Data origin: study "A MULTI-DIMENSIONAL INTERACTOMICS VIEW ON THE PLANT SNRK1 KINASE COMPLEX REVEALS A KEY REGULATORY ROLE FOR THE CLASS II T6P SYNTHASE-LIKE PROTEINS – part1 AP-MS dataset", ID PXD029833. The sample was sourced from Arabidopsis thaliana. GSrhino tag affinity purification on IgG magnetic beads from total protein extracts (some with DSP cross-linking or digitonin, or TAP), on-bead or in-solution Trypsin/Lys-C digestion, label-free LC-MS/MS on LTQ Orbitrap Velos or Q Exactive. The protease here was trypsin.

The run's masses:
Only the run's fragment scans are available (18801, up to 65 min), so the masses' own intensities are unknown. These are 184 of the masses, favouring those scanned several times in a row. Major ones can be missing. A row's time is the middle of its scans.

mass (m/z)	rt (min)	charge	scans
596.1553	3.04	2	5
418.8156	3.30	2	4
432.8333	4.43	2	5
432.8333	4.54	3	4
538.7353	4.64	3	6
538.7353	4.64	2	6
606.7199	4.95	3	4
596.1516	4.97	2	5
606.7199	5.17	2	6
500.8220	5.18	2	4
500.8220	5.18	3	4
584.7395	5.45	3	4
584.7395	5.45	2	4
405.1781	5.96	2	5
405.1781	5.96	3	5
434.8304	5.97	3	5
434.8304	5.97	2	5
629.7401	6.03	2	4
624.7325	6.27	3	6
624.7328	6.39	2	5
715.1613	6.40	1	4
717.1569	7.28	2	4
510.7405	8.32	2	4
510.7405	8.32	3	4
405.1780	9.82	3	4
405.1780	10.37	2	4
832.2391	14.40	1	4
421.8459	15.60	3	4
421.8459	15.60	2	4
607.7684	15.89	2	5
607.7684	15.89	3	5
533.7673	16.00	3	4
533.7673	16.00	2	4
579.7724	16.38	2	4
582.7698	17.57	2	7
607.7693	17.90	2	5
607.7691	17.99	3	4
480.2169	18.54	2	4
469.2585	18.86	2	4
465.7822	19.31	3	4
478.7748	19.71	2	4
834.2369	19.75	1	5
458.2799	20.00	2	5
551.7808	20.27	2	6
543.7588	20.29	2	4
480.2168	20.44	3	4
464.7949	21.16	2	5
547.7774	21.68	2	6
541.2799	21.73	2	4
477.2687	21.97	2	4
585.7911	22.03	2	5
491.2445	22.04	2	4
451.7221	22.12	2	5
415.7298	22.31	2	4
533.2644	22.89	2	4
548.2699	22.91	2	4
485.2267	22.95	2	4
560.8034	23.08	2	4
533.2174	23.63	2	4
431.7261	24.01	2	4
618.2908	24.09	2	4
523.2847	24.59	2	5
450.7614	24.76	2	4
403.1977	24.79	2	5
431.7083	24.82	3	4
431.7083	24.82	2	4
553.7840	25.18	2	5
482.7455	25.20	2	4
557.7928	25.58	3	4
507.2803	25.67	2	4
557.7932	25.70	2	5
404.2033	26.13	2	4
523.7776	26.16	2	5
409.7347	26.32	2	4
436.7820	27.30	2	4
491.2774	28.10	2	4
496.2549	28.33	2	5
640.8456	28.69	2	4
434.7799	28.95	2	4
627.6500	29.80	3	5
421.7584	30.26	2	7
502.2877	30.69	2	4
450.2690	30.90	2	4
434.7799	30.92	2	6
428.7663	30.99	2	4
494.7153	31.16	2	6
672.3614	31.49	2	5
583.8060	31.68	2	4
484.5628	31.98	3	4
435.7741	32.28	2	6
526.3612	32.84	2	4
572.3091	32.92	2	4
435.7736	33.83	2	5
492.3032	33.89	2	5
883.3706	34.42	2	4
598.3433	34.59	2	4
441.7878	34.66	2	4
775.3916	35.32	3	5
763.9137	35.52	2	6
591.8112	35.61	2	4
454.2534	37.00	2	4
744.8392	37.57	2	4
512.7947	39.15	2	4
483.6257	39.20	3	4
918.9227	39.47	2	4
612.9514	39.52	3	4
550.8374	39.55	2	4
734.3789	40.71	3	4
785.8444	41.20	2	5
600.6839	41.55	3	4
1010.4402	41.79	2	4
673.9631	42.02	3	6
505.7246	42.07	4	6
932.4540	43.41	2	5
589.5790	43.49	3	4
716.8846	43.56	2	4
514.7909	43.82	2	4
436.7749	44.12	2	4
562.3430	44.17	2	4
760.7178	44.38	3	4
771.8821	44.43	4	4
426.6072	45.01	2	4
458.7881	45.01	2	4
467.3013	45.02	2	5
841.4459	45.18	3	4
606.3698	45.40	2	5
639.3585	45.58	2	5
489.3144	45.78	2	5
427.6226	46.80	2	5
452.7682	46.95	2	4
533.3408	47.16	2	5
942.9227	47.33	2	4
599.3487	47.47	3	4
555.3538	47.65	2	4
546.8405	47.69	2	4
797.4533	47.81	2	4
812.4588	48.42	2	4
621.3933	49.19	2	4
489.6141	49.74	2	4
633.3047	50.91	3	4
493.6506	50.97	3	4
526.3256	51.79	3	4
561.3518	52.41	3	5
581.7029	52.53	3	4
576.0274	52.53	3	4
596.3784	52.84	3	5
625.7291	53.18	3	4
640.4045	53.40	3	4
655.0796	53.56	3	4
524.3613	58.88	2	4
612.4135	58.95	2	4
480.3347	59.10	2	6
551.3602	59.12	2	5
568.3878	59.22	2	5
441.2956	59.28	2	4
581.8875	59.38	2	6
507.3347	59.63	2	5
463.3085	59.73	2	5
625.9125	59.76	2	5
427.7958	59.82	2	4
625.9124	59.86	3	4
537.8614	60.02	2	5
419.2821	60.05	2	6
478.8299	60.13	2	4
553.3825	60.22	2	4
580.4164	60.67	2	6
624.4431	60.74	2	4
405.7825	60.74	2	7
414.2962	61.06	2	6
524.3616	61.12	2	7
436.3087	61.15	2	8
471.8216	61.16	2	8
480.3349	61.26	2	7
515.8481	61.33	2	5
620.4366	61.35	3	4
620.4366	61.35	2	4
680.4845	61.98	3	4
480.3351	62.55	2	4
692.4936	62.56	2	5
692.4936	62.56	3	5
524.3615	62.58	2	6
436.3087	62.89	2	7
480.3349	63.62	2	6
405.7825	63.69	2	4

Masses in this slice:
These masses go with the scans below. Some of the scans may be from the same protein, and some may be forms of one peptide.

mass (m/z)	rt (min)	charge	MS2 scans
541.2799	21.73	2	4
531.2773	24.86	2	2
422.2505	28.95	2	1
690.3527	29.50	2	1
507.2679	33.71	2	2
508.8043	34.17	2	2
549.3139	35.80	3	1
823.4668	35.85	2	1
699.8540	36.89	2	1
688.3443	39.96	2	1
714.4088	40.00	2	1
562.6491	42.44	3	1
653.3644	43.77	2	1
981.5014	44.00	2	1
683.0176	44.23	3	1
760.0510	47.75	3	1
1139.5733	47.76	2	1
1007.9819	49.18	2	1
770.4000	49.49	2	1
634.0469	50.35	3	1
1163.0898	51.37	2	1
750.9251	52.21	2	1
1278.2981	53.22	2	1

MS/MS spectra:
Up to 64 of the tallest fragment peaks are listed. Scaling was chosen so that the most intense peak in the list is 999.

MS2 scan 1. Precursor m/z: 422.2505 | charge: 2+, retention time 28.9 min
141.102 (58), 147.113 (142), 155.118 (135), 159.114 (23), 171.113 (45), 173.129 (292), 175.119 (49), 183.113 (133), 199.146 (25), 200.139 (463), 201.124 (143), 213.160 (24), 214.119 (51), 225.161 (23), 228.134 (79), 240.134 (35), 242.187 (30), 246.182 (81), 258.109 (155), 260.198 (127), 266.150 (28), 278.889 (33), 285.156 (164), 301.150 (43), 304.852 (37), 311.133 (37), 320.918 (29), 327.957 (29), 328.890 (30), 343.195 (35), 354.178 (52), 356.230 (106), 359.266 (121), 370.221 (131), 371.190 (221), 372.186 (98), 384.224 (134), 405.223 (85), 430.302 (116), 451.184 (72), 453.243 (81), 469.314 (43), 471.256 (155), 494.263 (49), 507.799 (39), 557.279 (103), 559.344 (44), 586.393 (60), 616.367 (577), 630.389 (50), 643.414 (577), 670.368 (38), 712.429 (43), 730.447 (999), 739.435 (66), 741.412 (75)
Rank 1: NIGAELVK
Confidence: high
From: Chaperonin CPN60-like 2, mitochondrial (At3g13860, Q93ZM7)
Annotation:
y1 147.113
a2 200.139
b2 228.134
y2 246.182
int(GAE) 258.109
b3 285.156
y3 359.266
int(IGAE) 371.190
y5 559.344
y6 616.367
y7-NH3 712.429
Probable second peptide in the scan: LSGGVAVIK [z=2] - b2 201.124, y2 260.198, y4 430.302, y6 586.393, y7 643.414, y8 730.447

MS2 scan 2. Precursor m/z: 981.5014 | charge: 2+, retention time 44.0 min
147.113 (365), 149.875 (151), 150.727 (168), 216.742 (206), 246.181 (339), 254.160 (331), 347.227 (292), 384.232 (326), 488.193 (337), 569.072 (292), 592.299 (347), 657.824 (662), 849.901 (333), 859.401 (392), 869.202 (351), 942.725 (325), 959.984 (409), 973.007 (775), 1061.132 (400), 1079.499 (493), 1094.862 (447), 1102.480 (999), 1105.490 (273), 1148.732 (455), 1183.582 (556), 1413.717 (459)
Rank 1: LNRLPSAC(+57.02)VGDMVMATVK
Confidence: high
From: Large ribosomal subunit protein uL14x/uL14z/uL14y (RPL23A, P49690)
Annotation:
y1 147.113
y2 246.181
y3 347.227
b3 384.232
b11^2 592.299
b12^2 657.824
b16-H2O^2 849.901
precursor-NH3^2 973.007
b11 1183.582
b13 1413.717

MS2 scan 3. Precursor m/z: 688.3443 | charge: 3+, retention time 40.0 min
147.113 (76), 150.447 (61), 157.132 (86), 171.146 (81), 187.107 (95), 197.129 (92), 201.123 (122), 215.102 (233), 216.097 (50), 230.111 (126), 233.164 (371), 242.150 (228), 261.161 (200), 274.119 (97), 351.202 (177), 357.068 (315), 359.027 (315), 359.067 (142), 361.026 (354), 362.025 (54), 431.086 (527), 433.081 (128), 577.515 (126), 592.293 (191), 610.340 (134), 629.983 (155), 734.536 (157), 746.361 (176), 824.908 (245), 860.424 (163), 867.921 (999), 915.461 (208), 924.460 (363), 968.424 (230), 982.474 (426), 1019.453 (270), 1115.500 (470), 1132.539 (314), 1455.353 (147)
Rank 1: VDISGVNTEKFDDKYFGK isolated at M+1
Confidence: high
From: a variant or close relative of Large ribosomal subunit protein eL6y (RPL6B, Q9C9C6)
Annotation:
y1 147.113
a2 187.107
b2 215.102
y3 351.202
y12^2 746.361
y15^2 867.921
y16-H2O^2 915.461
y16^2 924.460

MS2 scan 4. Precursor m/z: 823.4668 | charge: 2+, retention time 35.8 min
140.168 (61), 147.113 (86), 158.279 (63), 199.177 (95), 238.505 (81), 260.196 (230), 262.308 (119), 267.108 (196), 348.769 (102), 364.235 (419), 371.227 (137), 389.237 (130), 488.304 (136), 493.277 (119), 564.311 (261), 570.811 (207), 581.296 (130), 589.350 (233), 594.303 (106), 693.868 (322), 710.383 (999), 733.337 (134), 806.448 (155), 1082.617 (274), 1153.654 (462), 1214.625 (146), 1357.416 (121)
Rank 1: LLHEASGHIVTVELK
Confidence: very high
From: Small nuclear ribonucleoprotein SmD3b (SMD3B, Q9LM92)
Annotation:
y1 147.113
a2 199.177
y2 260.196
int(HE) 267.108
b3 364.235
y3-H2O 371.227
y3 389.237
y4 488.304
b4 493.277
b5 564.311
b11-H2O^2 570.811
y5 589.350
b13^2 693.868
y13^2 710.383
y10 1082.617
y11 1153.654

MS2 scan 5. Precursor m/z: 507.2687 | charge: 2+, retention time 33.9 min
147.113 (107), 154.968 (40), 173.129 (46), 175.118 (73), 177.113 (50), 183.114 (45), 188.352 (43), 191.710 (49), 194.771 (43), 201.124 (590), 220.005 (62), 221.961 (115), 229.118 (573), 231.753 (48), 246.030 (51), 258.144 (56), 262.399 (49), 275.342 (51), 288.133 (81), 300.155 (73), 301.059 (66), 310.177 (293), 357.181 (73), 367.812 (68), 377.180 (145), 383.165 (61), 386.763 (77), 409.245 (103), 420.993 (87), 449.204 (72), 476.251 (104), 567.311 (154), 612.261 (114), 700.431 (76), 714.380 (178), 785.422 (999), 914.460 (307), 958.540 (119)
Rank 1: VEAFSAVYK
Confidence: very high
From: Small ribosomal subunit protein eS7z (RPS7A, Q9C514)
Annotation:
y1 147.113
a2 201.124
b2 229.118
int(SAV) 258.144
b3 300.155
y2 310.177
int(AFSA) 377.180
y3 409.245
y5 567.311
y6 714.380
y7 785.422
y8 914.460

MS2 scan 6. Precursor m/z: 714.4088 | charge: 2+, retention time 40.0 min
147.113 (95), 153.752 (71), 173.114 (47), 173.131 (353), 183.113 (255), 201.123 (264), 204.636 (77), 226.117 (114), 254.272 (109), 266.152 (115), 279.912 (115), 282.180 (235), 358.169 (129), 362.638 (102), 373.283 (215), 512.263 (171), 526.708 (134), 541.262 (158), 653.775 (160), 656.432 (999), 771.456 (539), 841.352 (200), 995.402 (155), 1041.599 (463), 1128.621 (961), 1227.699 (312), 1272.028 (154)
Rank 1: VTVSGNVDPSVLIK
Confidence: very high
From: Heavy metal-associated isoprenylated plant protein 33 (HIPP33, F4JZL7)
Annotation:
y1 147.113
a2 173.131
b2-H2O 183.113
b2 201.123
b3-H2O 282.180
y3 373.283
b6-NH3 541.262
y6 656.432
y7 771.456
y10 1041.599
y11 1128.621
y12 1227.699

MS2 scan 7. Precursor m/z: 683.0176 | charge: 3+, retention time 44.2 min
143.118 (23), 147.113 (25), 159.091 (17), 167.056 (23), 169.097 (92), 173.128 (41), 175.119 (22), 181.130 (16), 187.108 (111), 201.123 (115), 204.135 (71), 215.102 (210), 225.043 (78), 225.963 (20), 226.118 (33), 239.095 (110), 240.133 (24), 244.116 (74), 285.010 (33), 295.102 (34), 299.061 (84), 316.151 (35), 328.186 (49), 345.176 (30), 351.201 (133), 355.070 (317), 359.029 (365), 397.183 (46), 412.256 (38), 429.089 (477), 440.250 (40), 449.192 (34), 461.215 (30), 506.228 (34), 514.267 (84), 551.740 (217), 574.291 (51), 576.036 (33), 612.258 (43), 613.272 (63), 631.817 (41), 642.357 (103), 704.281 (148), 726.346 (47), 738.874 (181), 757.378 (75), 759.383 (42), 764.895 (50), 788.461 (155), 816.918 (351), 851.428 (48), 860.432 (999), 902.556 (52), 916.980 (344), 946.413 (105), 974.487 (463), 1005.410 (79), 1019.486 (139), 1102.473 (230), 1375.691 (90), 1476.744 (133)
Rank 1: VDISGVTLDKFDDKYFGK
Confidence: very high
From: Large ribosomal subunit protein eL6y (RPL6B, Q9C9C6) (or a close relative)
Annotation:
y1 147.113
int(IS-CO) 173.128
a2 187.108
int(IS) 201.123
y2 204.135
b2 215.102
int(DIS) 316.151
b3 328.186
int(SGVT) 345.176
y3 351.201
int(DKFD) 506.228
y4 514.267
y9^2 574.291
y10^2 631.817
y5 642.357
y12^2 738.874
y6 757.378
y14^2 816.918
y15-H2O^2 851.428
y15^2 860.432
y16^2 916.980
y17^2 974.487
y8 1019.486
y11 1375.691
y12 1476.744

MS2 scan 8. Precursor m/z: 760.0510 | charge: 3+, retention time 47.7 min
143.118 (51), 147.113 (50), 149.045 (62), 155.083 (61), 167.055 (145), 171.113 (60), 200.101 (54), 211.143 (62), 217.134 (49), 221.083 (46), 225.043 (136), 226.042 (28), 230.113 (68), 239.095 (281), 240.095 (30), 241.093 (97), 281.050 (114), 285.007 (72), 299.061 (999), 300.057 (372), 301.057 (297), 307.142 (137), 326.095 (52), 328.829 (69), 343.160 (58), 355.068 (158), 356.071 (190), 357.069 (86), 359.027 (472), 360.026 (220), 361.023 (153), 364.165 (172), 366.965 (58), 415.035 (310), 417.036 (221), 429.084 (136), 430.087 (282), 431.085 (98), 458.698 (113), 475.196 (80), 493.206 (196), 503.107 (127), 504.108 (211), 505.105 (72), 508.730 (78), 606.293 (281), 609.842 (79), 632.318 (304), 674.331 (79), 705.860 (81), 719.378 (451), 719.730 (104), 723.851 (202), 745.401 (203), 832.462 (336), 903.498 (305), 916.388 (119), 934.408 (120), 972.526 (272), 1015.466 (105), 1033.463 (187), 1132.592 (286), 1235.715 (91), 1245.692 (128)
Rank 1: VAGDGTTC(+57.02)ATVLTQAILIEGC(+57.02)K
Confidence: very high
From: Chaperonin CPN60-like 2, mitochondrial (At3g13860, Q93ZM7)
Annotation:
a2 143.118
y1 147.113
b2 171.113
y2 307.142
b4 343.160
y3 364.165
y4-H2O 475.196
y4 493.206
y5 606.293
y6 719.378
y7 832.462
y8 903.498
b10-H2O 916.388
b11 1033.463
y10 1132.592
y11 1245.692

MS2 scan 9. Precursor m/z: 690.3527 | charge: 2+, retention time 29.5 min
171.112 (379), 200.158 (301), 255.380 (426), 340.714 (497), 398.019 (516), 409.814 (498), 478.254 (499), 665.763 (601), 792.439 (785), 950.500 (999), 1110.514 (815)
Rank 1: AVVC(+57.02)TGPVAGGYTK
Confidence: high
From: Mitochondrial inner membrane protease ATP23 (ATP23, Q9SRP6)
Annotation:
b2 171.112
y8 792.439
y10 950.500
y11 1110.514

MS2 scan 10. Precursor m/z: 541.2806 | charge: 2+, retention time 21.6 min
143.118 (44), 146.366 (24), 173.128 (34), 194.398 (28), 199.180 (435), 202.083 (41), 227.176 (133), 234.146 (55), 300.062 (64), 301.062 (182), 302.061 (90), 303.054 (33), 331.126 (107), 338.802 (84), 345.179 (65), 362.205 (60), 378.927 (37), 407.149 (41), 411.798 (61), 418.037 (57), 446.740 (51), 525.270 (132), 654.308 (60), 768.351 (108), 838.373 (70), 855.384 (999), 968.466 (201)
Rank 1: ILSNEYQSK
Confidence: very high
From: Nuclear/nucleolar GTPase 2 (NUG2, Q9C923)
Annotation:
a2 199.180
int(SN) 202.083
b2 227.176
y2 234.146
int(SNE) 331.126
y3-NH3 345.179
y3 362.205
y4 525.270
y5 654.308
y6 768.351
y7-NH3 838.373
y7 855.384
y8 968.466

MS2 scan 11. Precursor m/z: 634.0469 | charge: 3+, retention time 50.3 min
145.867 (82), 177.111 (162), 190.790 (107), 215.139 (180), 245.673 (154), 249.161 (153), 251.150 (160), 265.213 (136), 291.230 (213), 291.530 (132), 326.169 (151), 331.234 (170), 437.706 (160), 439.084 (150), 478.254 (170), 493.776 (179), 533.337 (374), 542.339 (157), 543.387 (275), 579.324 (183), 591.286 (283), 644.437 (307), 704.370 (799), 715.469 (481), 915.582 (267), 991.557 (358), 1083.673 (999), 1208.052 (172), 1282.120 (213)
Rank 1: IPDIQHLPATVATIVALK
Confidence: high
From: Signal recognition particle subunit SRP72 (At1g67680, Q9FXD4)
Annotation:
int(TI) 215.139
int(HL) 251.150
b3 326.169
y3 331.234
y11-H2O^2 533.337
y11^2 542.339
y5 543.387
int(PDIQH) 591.286
y6 644.437
b6 704.370
y7 715.469
y9 915.582
y11 1083.673

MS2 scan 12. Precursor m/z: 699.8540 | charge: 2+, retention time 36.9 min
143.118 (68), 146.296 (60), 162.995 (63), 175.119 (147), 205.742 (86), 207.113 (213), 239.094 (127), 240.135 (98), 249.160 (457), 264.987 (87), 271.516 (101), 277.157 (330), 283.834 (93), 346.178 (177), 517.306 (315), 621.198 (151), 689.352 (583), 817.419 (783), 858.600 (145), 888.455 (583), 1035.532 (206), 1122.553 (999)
Rank 1: LYSFAQGDTLQR
Confidence: very high
From: Protein RRC1 (RRC1, Q9C5J3) (or a close relative)
Annotation:
y1 175.119
a2 249.160
b2 277.157
b3-H2O 346.178
y4 517.306
y6 689.352
y7 817.419
y8 888.455
y9 1035.532
y10 1122.553

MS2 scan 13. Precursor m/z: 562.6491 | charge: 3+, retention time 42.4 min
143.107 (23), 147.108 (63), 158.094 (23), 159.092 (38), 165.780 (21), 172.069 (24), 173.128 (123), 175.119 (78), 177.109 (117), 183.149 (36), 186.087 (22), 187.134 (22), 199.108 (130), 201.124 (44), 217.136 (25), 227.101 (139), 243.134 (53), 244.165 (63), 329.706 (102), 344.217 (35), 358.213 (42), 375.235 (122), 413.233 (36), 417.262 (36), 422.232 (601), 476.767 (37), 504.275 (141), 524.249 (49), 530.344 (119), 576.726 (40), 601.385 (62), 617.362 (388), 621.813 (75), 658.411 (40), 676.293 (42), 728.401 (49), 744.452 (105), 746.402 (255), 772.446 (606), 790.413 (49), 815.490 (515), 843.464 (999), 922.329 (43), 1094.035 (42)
Rank 1: RFLIAGGGAPEIELSR
Confidence: very high
From: T-complex protein 1 subunit delta (CCT4, Q9LV21)
Annotation:
y1-NH3 158.094
int(LS-CO) 173.128
y1 175.119
int(AGG) 186.087
int(PE-CO) 199.108
int(LS) 201.124
int(PE) 227.101
int(EI) 243.134
b6^2 329.706
b7^2 358.213
y3 375.235
b3 417.262
y7^2 422.232
y4 504.275
b4 530.344
b5 601.385
y5 617.362
b6 658.411
y6-H2O 728.401
a8 744.452
y6 746.402
b8 772.446
y7 843.464

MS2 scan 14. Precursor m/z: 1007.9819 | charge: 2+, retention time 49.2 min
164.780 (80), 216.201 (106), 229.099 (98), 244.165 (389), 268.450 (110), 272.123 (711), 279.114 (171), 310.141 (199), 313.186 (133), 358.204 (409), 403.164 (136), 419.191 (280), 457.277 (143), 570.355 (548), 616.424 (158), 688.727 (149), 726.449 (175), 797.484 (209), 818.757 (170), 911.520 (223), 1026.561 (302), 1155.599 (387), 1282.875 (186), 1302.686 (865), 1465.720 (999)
Rank 1: DGVFMYFEDNAGVIVNPK
Confidence: very high
From: Large ribosomal subunit protein uL14x/uL14z/uL14y (RPL23A, P49690)
Annotation:
y2 244.165
b3 272.123
int(FM) 279.114
y3 358.204
b4 419.191
y4 457.277
y5 570.355
y7 726.449
y8 797.484
y9 911.520
y10 1026.561
y11 1155.599
y12 1302.686
y13 1465.720

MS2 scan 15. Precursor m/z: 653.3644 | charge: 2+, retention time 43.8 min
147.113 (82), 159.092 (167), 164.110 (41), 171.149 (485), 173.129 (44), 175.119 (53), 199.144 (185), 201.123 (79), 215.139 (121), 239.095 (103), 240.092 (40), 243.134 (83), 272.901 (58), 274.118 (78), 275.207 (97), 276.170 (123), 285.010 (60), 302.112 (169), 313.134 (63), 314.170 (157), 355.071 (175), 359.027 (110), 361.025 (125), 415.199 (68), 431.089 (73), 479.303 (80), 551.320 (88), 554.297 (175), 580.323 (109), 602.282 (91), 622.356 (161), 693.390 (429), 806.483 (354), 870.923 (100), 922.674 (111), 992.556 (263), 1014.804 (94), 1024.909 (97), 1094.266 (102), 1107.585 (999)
Rank 1: VVDWLAAEFKK
Confidence: very high
From: Heat shock 70 kDa protein 6, chloroplastic (HSP70-6, Q9STW6)
Annotation:
y1 147.113
immonium W 159.092
a2 171.149
b2 199.144
int(DW-CO) 274.118
y2 275.207
int(FK) 276.170
int(DW) 302.112
b3 314.170
int(DWL) 415.199
y4 551.320
y9^2 554.297
y5 622.356
y6 693.390
y7 806.483
y8 992.556
y9 1107.585

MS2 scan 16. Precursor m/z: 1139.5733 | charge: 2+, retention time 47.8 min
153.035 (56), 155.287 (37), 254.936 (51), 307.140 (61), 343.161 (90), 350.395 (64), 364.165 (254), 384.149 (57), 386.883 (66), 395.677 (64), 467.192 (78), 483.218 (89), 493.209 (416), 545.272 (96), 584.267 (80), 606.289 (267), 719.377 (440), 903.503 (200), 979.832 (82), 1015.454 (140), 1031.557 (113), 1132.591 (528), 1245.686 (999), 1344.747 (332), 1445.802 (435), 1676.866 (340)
The same neutral mass as scan 8, at another charge and at about the same time. Shared peaks include scan 8's y2, y3, y4, y5, y6, y8, y10 and y11.
Rank 1: VAGDGTTC(+57.02)ATVLTQAILIEGC(+57.02)K
Confidence: very high
From: Chaperonin CPN60-like 2, mitochondrial (At3g13860, Q93ZM7)
Annotation:
y2 307.140
b4 343.161
y3 364.165
b6-H2O 483.218
y4 493.209
b7-H2O 584.267
y5 606.289
y6 719.377
y8 903.503
b11-H2O 1015.454
y9 1031.557
y10 1132.591
y11 1245.686
y12 1344.747
y13 1445.802
y15 1676.866

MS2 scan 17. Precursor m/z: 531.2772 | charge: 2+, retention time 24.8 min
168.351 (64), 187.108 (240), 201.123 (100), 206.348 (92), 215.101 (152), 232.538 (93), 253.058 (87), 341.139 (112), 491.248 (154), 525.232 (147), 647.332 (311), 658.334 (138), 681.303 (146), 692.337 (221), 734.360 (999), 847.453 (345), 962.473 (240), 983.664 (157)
Rank 1: VDISGVNTEK
Confidence: very high
From: a variant or close relative of Large ribosomal subunit protein eL6y (RPL6B, Q9C9C6)
Annotation:
a2 187.108
int(IS) 201.123
b2 215.101
y4 491.248
y6 647.332
y7 734.360
y8 847.453
y9 962.473

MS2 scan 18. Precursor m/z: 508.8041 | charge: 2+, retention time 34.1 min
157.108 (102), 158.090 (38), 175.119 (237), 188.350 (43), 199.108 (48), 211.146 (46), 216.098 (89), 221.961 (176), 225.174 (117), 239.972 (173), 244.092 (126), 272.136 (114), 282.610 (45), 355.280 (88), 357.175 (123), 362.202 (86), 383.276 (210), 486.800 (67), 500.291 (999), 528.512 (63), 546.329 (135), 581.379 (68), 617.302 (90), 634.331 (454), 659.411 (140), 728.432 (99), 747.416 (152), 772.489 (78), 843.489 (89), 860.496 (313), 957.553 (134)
Rank 1: RLIPTFNR
Confidence: very high
From: 10 kDa chaperonin, mitochondrial (CPN10, P34893)
Annotation:
y1-H2O 157.108
y1-NH3 158.090
y1 175.119
int(PT) 199.108
int(IP) 211.146
y2-NH3 272.136
a3 355.280
b3 383.276
precursor-NH3^2 500.291
b5 581.379
y5-NH3 617.302
y5 634.331
y6 747.416
y7 860.496
Probable second peptide in the scan: NELLALQSK [z=2] - b2 244.092, b3 357.175, y3 362.202, y6 659.411, y7 772.489

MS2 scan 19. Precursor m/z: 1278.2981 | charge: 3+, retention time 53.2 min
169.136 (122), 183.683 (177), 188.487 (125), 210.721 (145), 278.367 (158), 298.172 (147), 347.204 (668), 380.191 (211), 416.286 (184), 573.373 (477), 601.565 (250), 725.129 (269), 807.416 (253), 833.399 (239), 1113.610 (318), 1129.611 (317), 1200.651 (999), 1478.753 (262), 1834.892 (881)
Rank 1: IKPTSSFELAYN(+0.98)TAC(+57.02)SLIENNNYADAEQLLLTAR isolated at M+1
Confidence: very low
Other candidates: IKPTSSFELAYNTAC(+57.02)SLIENNN(+0.98)YADAEQLLLTAR isolated at M+1, very low; IKPTSSFELAYNTAC(+57.02)SLIENNNYADAEQLLLTAR isolated at M+2, very low
The 1 Da shift has two readings: isotope or deamidation.
From: Signal recognition particle subunit SRP72 (At1g67680, Q9FXD4), if the peptide is right
Annotation under the best match:
y3 347.204
y5 573.373
y10 1129.611
y11 1200.651
y16 1834.892

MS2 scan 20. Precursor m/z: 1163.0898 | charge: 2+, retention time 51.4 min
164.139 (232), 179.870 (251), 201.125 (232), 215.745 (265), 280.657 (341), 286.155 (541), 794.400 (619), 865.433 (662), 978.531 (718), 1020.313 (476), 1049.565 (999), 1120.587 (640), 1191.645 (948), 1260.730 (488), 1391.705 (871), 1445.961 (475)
Rank 1: VWLGTFETAEAAALAYDNAALK
Confidence: high
From: Ethylene-responsive transcription factor ERF115 (ERF115, Q9LY29)
Annotation:
b2 286.155
y7 794.400
y8 865.433
y9 978.531
y10 1049.565
y11 1120.587
y12 1191.645
y14 1391.705

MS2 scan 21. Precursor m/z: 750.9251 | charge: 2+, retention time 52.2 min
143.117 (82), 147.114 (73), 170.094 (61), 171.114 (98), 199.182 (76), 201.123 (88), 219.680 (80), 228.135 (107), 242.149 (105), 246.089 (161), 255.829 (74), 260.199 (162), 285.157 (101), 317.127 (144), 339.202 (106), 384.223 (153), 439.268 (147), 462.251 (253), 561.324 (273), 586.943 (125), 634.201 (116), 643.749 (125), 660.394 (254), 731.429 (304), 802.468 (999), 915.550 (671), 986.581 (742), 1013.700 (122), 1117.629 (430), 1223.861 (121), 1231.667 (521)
Rank 1: VGINMAIAAVVSDLK
Confidence: very high
From: Chaperonin CPN60-like 2, mitochondrial (At3g13860, Q93ZM7)
Annotation:
int(GI-CO) 143.117
y1 147.114
int(GI) 171.114
int(IN) 228.135
int(AAV) 242.149
int(NM) 246.089
y2 260.199
int(GIN) 285.157
int(NMA) 317.127
b4 384.223
y4 462.251
y5 561.324
y6 660.394
y7 731.429
y8 802.468
y9 915.550
y10 986.581
y11 1117.629
y12 1231.667

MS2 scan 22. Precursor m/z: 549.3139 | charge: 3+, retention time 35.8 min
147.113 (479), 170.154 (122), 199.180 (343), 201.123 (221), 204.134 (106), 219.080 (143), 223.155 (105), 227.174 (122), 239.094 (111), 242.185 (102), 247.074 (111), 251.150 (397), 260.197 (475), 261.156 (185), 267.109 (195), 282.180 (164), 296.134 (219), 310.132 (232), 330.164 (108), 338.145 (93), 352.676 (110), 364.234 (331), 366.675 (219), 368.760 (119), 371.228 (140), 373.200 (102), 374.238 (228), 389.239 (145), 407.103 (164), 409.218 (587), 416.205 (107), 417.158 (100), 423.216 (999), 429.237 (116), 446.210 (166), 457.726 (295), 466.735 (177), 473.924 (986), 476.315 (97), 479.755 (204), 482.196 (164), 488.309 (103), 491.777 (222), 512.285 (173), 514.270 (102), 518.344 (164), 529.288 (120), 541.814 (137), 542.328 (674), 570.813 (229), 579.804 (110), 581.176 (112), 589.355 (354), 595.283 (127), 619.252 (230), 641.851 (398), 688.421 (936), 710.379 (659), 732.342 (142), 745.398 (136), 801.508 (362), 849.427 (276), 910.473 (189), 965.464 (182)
Same neutral mass as scan 4, in a different charge state and at about the same time. Recurring here: that scan's b3, y1, y2, y3, y4, y5 and y13^2.
Rank 1: LLHEASGHIVTVELK
Confidence: very high
From: Small nuclear ribonucleoprotein SmD3b (SMD3B, Q9LM92)
Annotation:
y1 147.113
a2 199.180
int(VT) 201.123
int(LH-CO) 223.155
b2 227.174
y2-H2O 242.185
int(LH) 251.150
y2 260.197
int(HE) 267.109
int(TVE) 330.164
int(HEA) 338.145
b3 364.234
y3-H2O 371.228
y3 389.239
b8^2 423.216
int(VTVE) 429.237
y13^3 473.924
b9^2 479.755
y4 488.309
b10^2 529.288
y10^2 541.814
b11-H2O^2 570.813
y5 589.355
y12^2 641.851
y6 688.421
y13^2 710.379
y7 801.508

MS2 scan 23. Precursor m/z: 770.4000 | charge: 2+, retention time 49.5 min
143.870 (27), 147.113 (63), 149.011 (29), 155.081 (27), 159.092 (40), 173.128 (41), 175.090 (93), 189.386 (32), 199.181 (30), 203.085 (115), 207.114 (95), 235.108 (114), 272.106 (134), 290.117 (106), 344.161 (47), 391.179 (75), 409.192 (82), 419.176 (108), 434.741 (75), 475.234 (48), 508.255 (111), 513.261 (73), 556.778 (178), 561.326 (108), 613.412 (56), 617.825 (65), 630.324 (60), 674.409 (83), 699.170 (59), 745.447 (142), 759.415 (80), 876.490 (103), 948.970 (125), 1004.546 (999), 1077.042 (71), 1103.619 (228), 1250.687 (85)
Rank 1: MASFVGAMAISDLVK
Confidence: very high
From: T-complex protein 1 subunit beta (CCT2, Q940P8)
Annotation:
y1 147.113
a2 175.090
b2 203.085
int(SF-CO) 207.114
int(SF) 235.108
b3-H2O 272.106
b3 290.117
b4-H2O 419.176
y5 561.326
y6 674.409
y7 745.447
y8 876.490
y10 1004.546
y11 1103.619
y12 1250.687

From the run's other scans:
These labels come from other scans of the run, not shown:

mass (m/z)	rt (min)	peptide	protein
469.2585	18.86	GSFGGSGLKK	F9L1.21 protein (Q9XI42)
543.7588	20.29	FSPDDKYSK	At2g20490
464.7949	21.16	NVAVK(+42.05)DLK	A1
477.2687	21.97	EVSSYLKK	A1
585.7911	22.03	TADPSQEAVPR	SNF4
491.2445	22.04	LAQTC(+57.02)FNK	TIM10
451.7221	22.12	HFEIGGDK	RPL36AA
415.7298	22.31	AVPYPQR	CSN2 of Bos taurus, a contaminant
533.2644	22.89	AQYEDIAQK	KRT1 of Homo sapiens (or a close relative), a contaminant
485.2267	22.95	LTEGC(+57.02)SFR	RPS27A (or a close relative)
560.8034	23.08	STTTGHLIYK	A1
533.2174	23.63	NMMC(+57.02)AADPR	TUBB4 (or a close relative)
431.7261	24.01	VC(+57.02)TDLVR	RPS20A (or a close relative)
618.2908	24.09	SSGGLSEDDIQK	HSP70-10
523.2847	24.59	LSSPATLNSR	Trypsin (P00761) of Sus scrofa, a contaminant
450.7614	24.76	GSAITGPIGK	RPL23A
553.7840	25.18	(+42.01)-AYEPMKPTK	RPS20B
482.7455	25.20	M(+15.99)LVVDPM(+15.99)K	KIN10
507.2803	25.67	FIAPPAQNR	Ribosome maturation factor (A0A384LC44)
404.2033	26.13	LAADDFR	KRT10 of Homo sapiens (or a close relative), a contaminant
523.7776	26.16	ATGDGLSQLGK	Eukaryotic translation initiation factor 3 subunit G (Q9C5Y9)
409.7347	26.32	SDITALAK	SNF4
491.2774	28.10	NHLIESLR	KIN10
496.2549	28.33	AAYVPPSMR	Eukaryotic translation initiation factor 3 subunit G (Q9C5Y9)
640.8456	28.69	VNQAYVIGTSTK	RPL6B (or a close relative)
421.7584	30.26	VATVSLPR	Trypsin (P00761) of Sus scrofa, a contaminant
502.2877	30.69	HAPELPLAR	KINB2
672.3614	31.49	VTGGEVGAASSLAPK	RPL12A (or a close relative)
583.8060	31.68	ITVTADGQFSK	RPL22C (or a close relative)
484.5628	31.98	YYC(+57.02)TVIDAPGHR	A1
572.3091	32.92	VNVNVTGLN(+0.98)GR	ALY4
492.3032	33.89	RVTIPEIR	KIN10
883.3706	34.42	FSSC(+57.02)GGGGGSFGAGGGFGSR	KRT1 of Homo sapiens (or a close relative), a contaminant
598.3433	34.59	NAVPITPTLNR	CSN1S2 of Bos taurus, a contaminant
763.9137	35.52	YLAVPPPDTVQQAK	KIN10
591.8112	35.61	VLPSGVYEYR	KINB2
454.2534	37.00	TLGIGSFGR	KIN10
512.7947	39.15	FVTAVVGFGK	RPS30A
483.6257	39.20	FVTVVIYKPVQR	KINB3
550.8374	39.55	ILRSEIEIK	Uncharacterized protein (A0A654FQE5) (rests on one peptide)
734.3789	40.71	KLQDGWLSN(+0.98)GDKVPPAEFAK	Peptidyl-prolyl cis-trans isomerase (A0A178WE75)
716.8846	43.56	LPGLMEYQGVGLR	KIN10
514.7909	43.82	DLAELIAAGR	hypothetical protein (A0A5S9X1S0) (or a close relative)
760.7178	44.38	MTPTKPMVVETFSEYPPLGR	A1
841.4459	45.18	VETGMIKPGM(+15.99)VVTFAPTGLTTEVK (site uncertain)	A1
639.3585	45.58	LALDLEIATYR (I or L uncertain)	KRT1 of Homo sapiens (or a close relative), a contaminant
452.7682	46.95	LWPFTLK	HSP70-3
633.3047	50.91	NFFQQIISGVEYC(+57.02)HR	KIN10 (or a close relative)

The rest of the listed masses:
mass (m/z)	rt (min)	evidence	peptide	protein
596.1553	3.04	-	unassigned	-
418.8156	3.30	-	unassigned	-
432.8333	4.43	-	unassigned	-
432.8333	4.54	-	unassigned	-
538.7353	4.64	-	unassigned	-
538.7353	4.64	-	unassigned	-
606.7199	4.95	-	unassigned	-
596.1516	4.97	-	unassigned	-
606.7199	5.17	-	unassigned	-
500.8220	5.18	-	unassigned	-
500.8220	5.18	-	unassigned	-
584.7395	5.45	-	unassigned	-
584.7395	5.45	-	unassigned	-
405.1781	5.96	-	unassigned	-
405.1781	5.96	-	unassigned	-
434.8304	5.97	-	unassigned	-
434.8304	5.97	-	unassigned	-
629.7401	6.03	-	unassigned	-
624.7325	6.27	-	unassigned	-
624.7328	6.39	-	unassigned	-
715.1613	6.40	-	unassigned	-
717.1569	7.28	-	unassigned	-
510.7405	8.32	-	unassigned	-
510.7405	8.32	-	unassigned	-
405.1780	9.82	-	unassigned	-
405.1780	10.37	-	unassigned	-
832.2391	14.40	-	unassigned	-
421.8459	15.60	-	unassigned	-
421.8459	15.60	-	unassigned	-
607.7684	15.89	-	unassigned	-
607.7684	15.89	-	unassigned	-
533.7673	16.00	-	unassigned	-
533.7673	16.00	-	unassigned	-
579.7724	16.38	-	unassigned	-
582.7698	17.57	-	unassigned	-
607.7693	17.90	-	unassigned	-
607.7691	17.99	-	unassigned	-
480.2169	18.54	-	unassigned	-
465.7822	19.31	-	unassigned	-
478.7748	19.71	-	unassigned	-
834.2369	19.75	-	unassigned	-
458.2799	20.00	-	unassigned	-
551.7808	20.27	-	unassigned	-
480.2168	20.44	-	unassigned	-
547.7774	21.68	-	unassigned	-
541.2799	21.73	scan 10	ILSNEYQSK	NUG2
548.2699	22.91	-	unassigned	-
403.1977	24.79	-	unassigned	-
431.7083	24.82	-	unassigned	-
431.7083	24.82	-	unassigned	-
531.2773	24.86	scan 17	VDISGVNTEK	a variant or close relative of RPL6B
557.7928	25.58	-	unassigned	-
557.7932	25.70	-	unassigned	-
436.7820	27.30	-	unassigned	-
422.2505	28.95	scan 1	NIGAELVK	At3g13860
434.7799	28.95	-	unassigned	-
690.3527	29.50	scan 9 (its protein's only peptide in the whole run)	AVVC(+57.02)TGPVAGGYTK	ATP23 (rests on one peptide)
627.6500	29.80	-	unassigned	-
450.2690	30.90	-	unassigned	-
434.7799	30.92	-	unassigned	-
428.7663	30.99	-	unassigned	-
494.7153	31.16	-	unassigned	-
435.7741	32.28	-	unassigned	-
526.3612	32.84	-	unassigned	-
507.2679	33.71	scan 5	VEAFSAVYK	RPS7A
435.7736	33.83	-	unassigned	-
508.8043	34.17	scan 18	RLIPTFNR	CPN10
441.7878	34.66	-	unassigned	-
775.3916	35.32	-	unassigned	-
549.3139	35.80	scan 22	LLHEASGHIVTVELK	SMD3B
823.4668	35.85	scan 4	LLHEASGHIVTVELK	SMD3B
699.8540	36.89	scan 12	LYSFAQGDTLQR	RRC1 (or a close relative)
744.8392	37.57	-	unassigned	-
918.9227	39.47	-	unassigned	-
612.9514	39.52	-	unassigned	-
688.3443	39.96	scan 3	VDISGVNTEKFDDKYFGK isolated at M+1	a variant or close relative of RPL6B
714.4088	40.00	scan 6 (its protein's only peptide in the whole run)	VTVSGNVDPSVLIK	HIPP33 (rests on one peptide)
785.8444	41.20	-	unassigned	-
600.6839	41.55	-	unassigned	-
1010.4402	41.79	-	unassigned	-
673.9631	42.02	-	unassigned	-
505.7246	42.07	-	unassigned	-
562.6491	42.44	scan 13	RFLIAGGGAPEIELSR	CCT4
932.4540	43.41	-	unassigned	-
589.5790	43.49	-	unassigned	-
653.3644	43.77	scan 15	VVDWLAAEFKK	HSP70-6
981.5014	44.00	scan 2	LNRLPSAC(+57.02)VGDMVMATVK	RPL23A
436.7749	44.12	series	likely a PEG-type polymer or detergent, one of a series with steps of C2H4O	-
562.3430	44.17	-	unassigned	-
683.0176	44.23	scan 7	VDISGVTLDKFDDKYFGK	RPL6B (or a close relative)
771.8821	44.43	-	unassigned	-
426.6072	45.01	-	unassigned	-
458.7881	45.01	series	likely a PEG-type polymer or detergent, one of a series with steps of C2H4O	-
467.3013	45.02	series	likely a PEG-type polymer or detergent, one of a series with steps of C2H4O	-
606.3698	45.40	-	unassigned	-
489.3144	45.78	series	likely a PEG-type polymer or detergent, one of a series with steps of C2H4O	-
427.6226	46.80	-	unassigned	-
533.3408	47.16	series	likely a PEG-type polymer or detergent, one of a series with steps of C2H4O	-
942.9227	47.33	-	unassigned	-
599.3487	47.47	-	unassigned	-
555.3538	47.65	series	likely a PEG-type polymer or detergent, one of a series with steps of C2H4O	-
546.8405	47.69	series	likely a PEG-type polymer or detergent, one of a series with steps of C2H4O	-
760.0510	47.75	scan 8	VAGDGTTC(+57.02)ATVLTQAILIEGC(+57.02)K	At3g13860
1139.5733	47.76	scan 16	VAGDGTTC(+57.02)ATVLTQAILIEGC(+57.02)K	At3g13860
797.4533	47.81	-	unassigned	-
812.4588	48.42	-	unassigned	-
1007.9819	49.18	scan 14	DGVFMYFEDNAGVIVNPK	RPL23A
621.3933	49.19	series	likely a PEG-type polymer or detergent, one of a series with steps of C2H4O	-
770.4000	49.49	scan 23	MASFVGAMAISDLVK	CCT2
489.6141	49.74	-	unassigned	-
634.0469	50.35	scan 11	IPDIQHLPATVATIVALK	Signal recognition particle subunit SRP72 (Q9FXD4)
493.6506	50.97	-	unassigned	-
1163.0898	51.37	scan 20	VWLGTFETAEAAALAYDNAALK	ERF115
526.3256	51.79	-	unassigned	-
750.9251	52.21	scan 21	VGINMAIAAVVSDLK	At3g13860
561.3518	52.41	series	likely a PEG-type polymer or detergent, one of a series with steps of C2H4O	-
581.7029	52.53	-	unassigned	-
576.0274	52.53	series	likely a PEG-type polymer or detergent, one of a series with steps of C2H4O	-
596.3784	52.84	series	likely a PEG-type polymer or detergent, one of a series with steps of C2H4O	-
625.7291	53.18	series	likely a PEG-type polymer or detergent, one of a series with steps of C2H4O	-
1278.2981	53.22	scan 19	IKPTSSFELAYN(+0.98)TAC(+57.02)SLIENNNYADAEQLLLTAR isolated at M+1 (only a guess)	Signal recognition particle subunit SRP72 (Q9FXD4), if the peptide is right
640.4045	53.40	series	likely a PEG-type polymer or detergent, one of a series with steps of C2H4O	-
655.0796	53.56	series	likely a PEG-type polymer or detergent, one of a series with steps of C2H4O	-
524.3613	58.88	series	likely a PEG-type polymer or detergent, one of a series with steps of C2H4O	-
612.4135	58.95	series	likely a PEG-type polymer or detergent, one of a series with steps of C2H4O	-
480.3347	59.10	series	likely a PEG-type polymer or detergent, one of a series with steps of C2H4O	-
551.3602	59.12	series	likely a PEG-type polymer or detergent, one of a series with steps of C2H4O	-
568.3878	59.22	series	likely a PEG-type polymer or detergent, one of a series with steps of C2H4O	-
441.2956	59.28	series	likely a PEG-type polymer or detergent, one of a series with steps of C2H4O	-
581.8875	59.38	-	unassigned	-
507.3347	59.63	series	likely a PEG-type polymer or detergent, one of a series with steps of C2H4O	-
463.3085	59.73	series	likely a PEG-type polymer or detergent, one of a series with steps of C2H4O	-
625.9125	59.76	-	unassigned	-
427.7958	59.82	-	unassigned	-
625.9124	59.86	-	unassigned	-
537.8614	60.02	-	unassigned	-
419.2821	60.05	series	likely a PEG-type polymer or detergent, one of a series with steps of C2H4O	-
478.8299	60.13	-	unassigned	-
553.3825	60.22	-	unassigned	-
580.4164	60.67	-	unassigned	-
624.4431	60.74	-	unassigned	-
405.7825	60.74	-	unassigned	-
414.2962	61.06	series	likely a PEG-type polymer or detergent, one of a series with steps of C2H4O	-
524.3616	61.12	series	likely a PEG-type polymer or detergent, one of a series with steps of C2H4O	-
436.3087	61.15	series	likely a PEG-type polymer or detergent, one of a series with steps of C2H4O	-
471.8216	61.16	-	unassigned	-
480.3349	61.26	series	likely a PEG-type polymer or detergent, one of a series with steps of C2H4O	-
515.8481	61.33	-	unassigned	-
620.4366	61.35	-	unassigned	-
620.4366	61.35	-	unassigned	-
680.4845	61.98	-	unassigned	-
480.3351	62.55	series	likely a PEG-type polymer or detergent, one of a series with steps of C2H4O	-
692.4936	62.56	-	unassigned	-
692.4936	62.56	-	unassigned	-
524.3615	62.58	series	likely a PEG-type polymer or detergent, one of a series with steps of C2H4O	-
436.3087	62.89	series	likely a PEG-type polymer or detergent, one of a series with steps of C2H4O	-
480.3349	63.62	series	likely a PEG-type polymer or detergent, one of a series with steps of C2H4O	-
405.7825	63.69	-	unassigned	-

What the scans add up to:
- Scans 1, 8, 16 and 21: 3 peptides of Chaperonin CPN60-like 2, mitochondrial (At3g13860, Q93ZM7). These scans cover residues 98-105, 114-135 and 148-162 of its 572 residues.
- Scans 2 and 14: 2 peptides of Large ribosomal subunit protein uL14x/uL14z/uL14y (RPL23A, P49690). These scans cover residues 49-66 and 92-109 of its 140 residues.
- Scans 3, 7 and 17: 3 peptides of Large ribosomal subunit protein eL6y (RPL6B, Q9C9C6) or of its close relatives.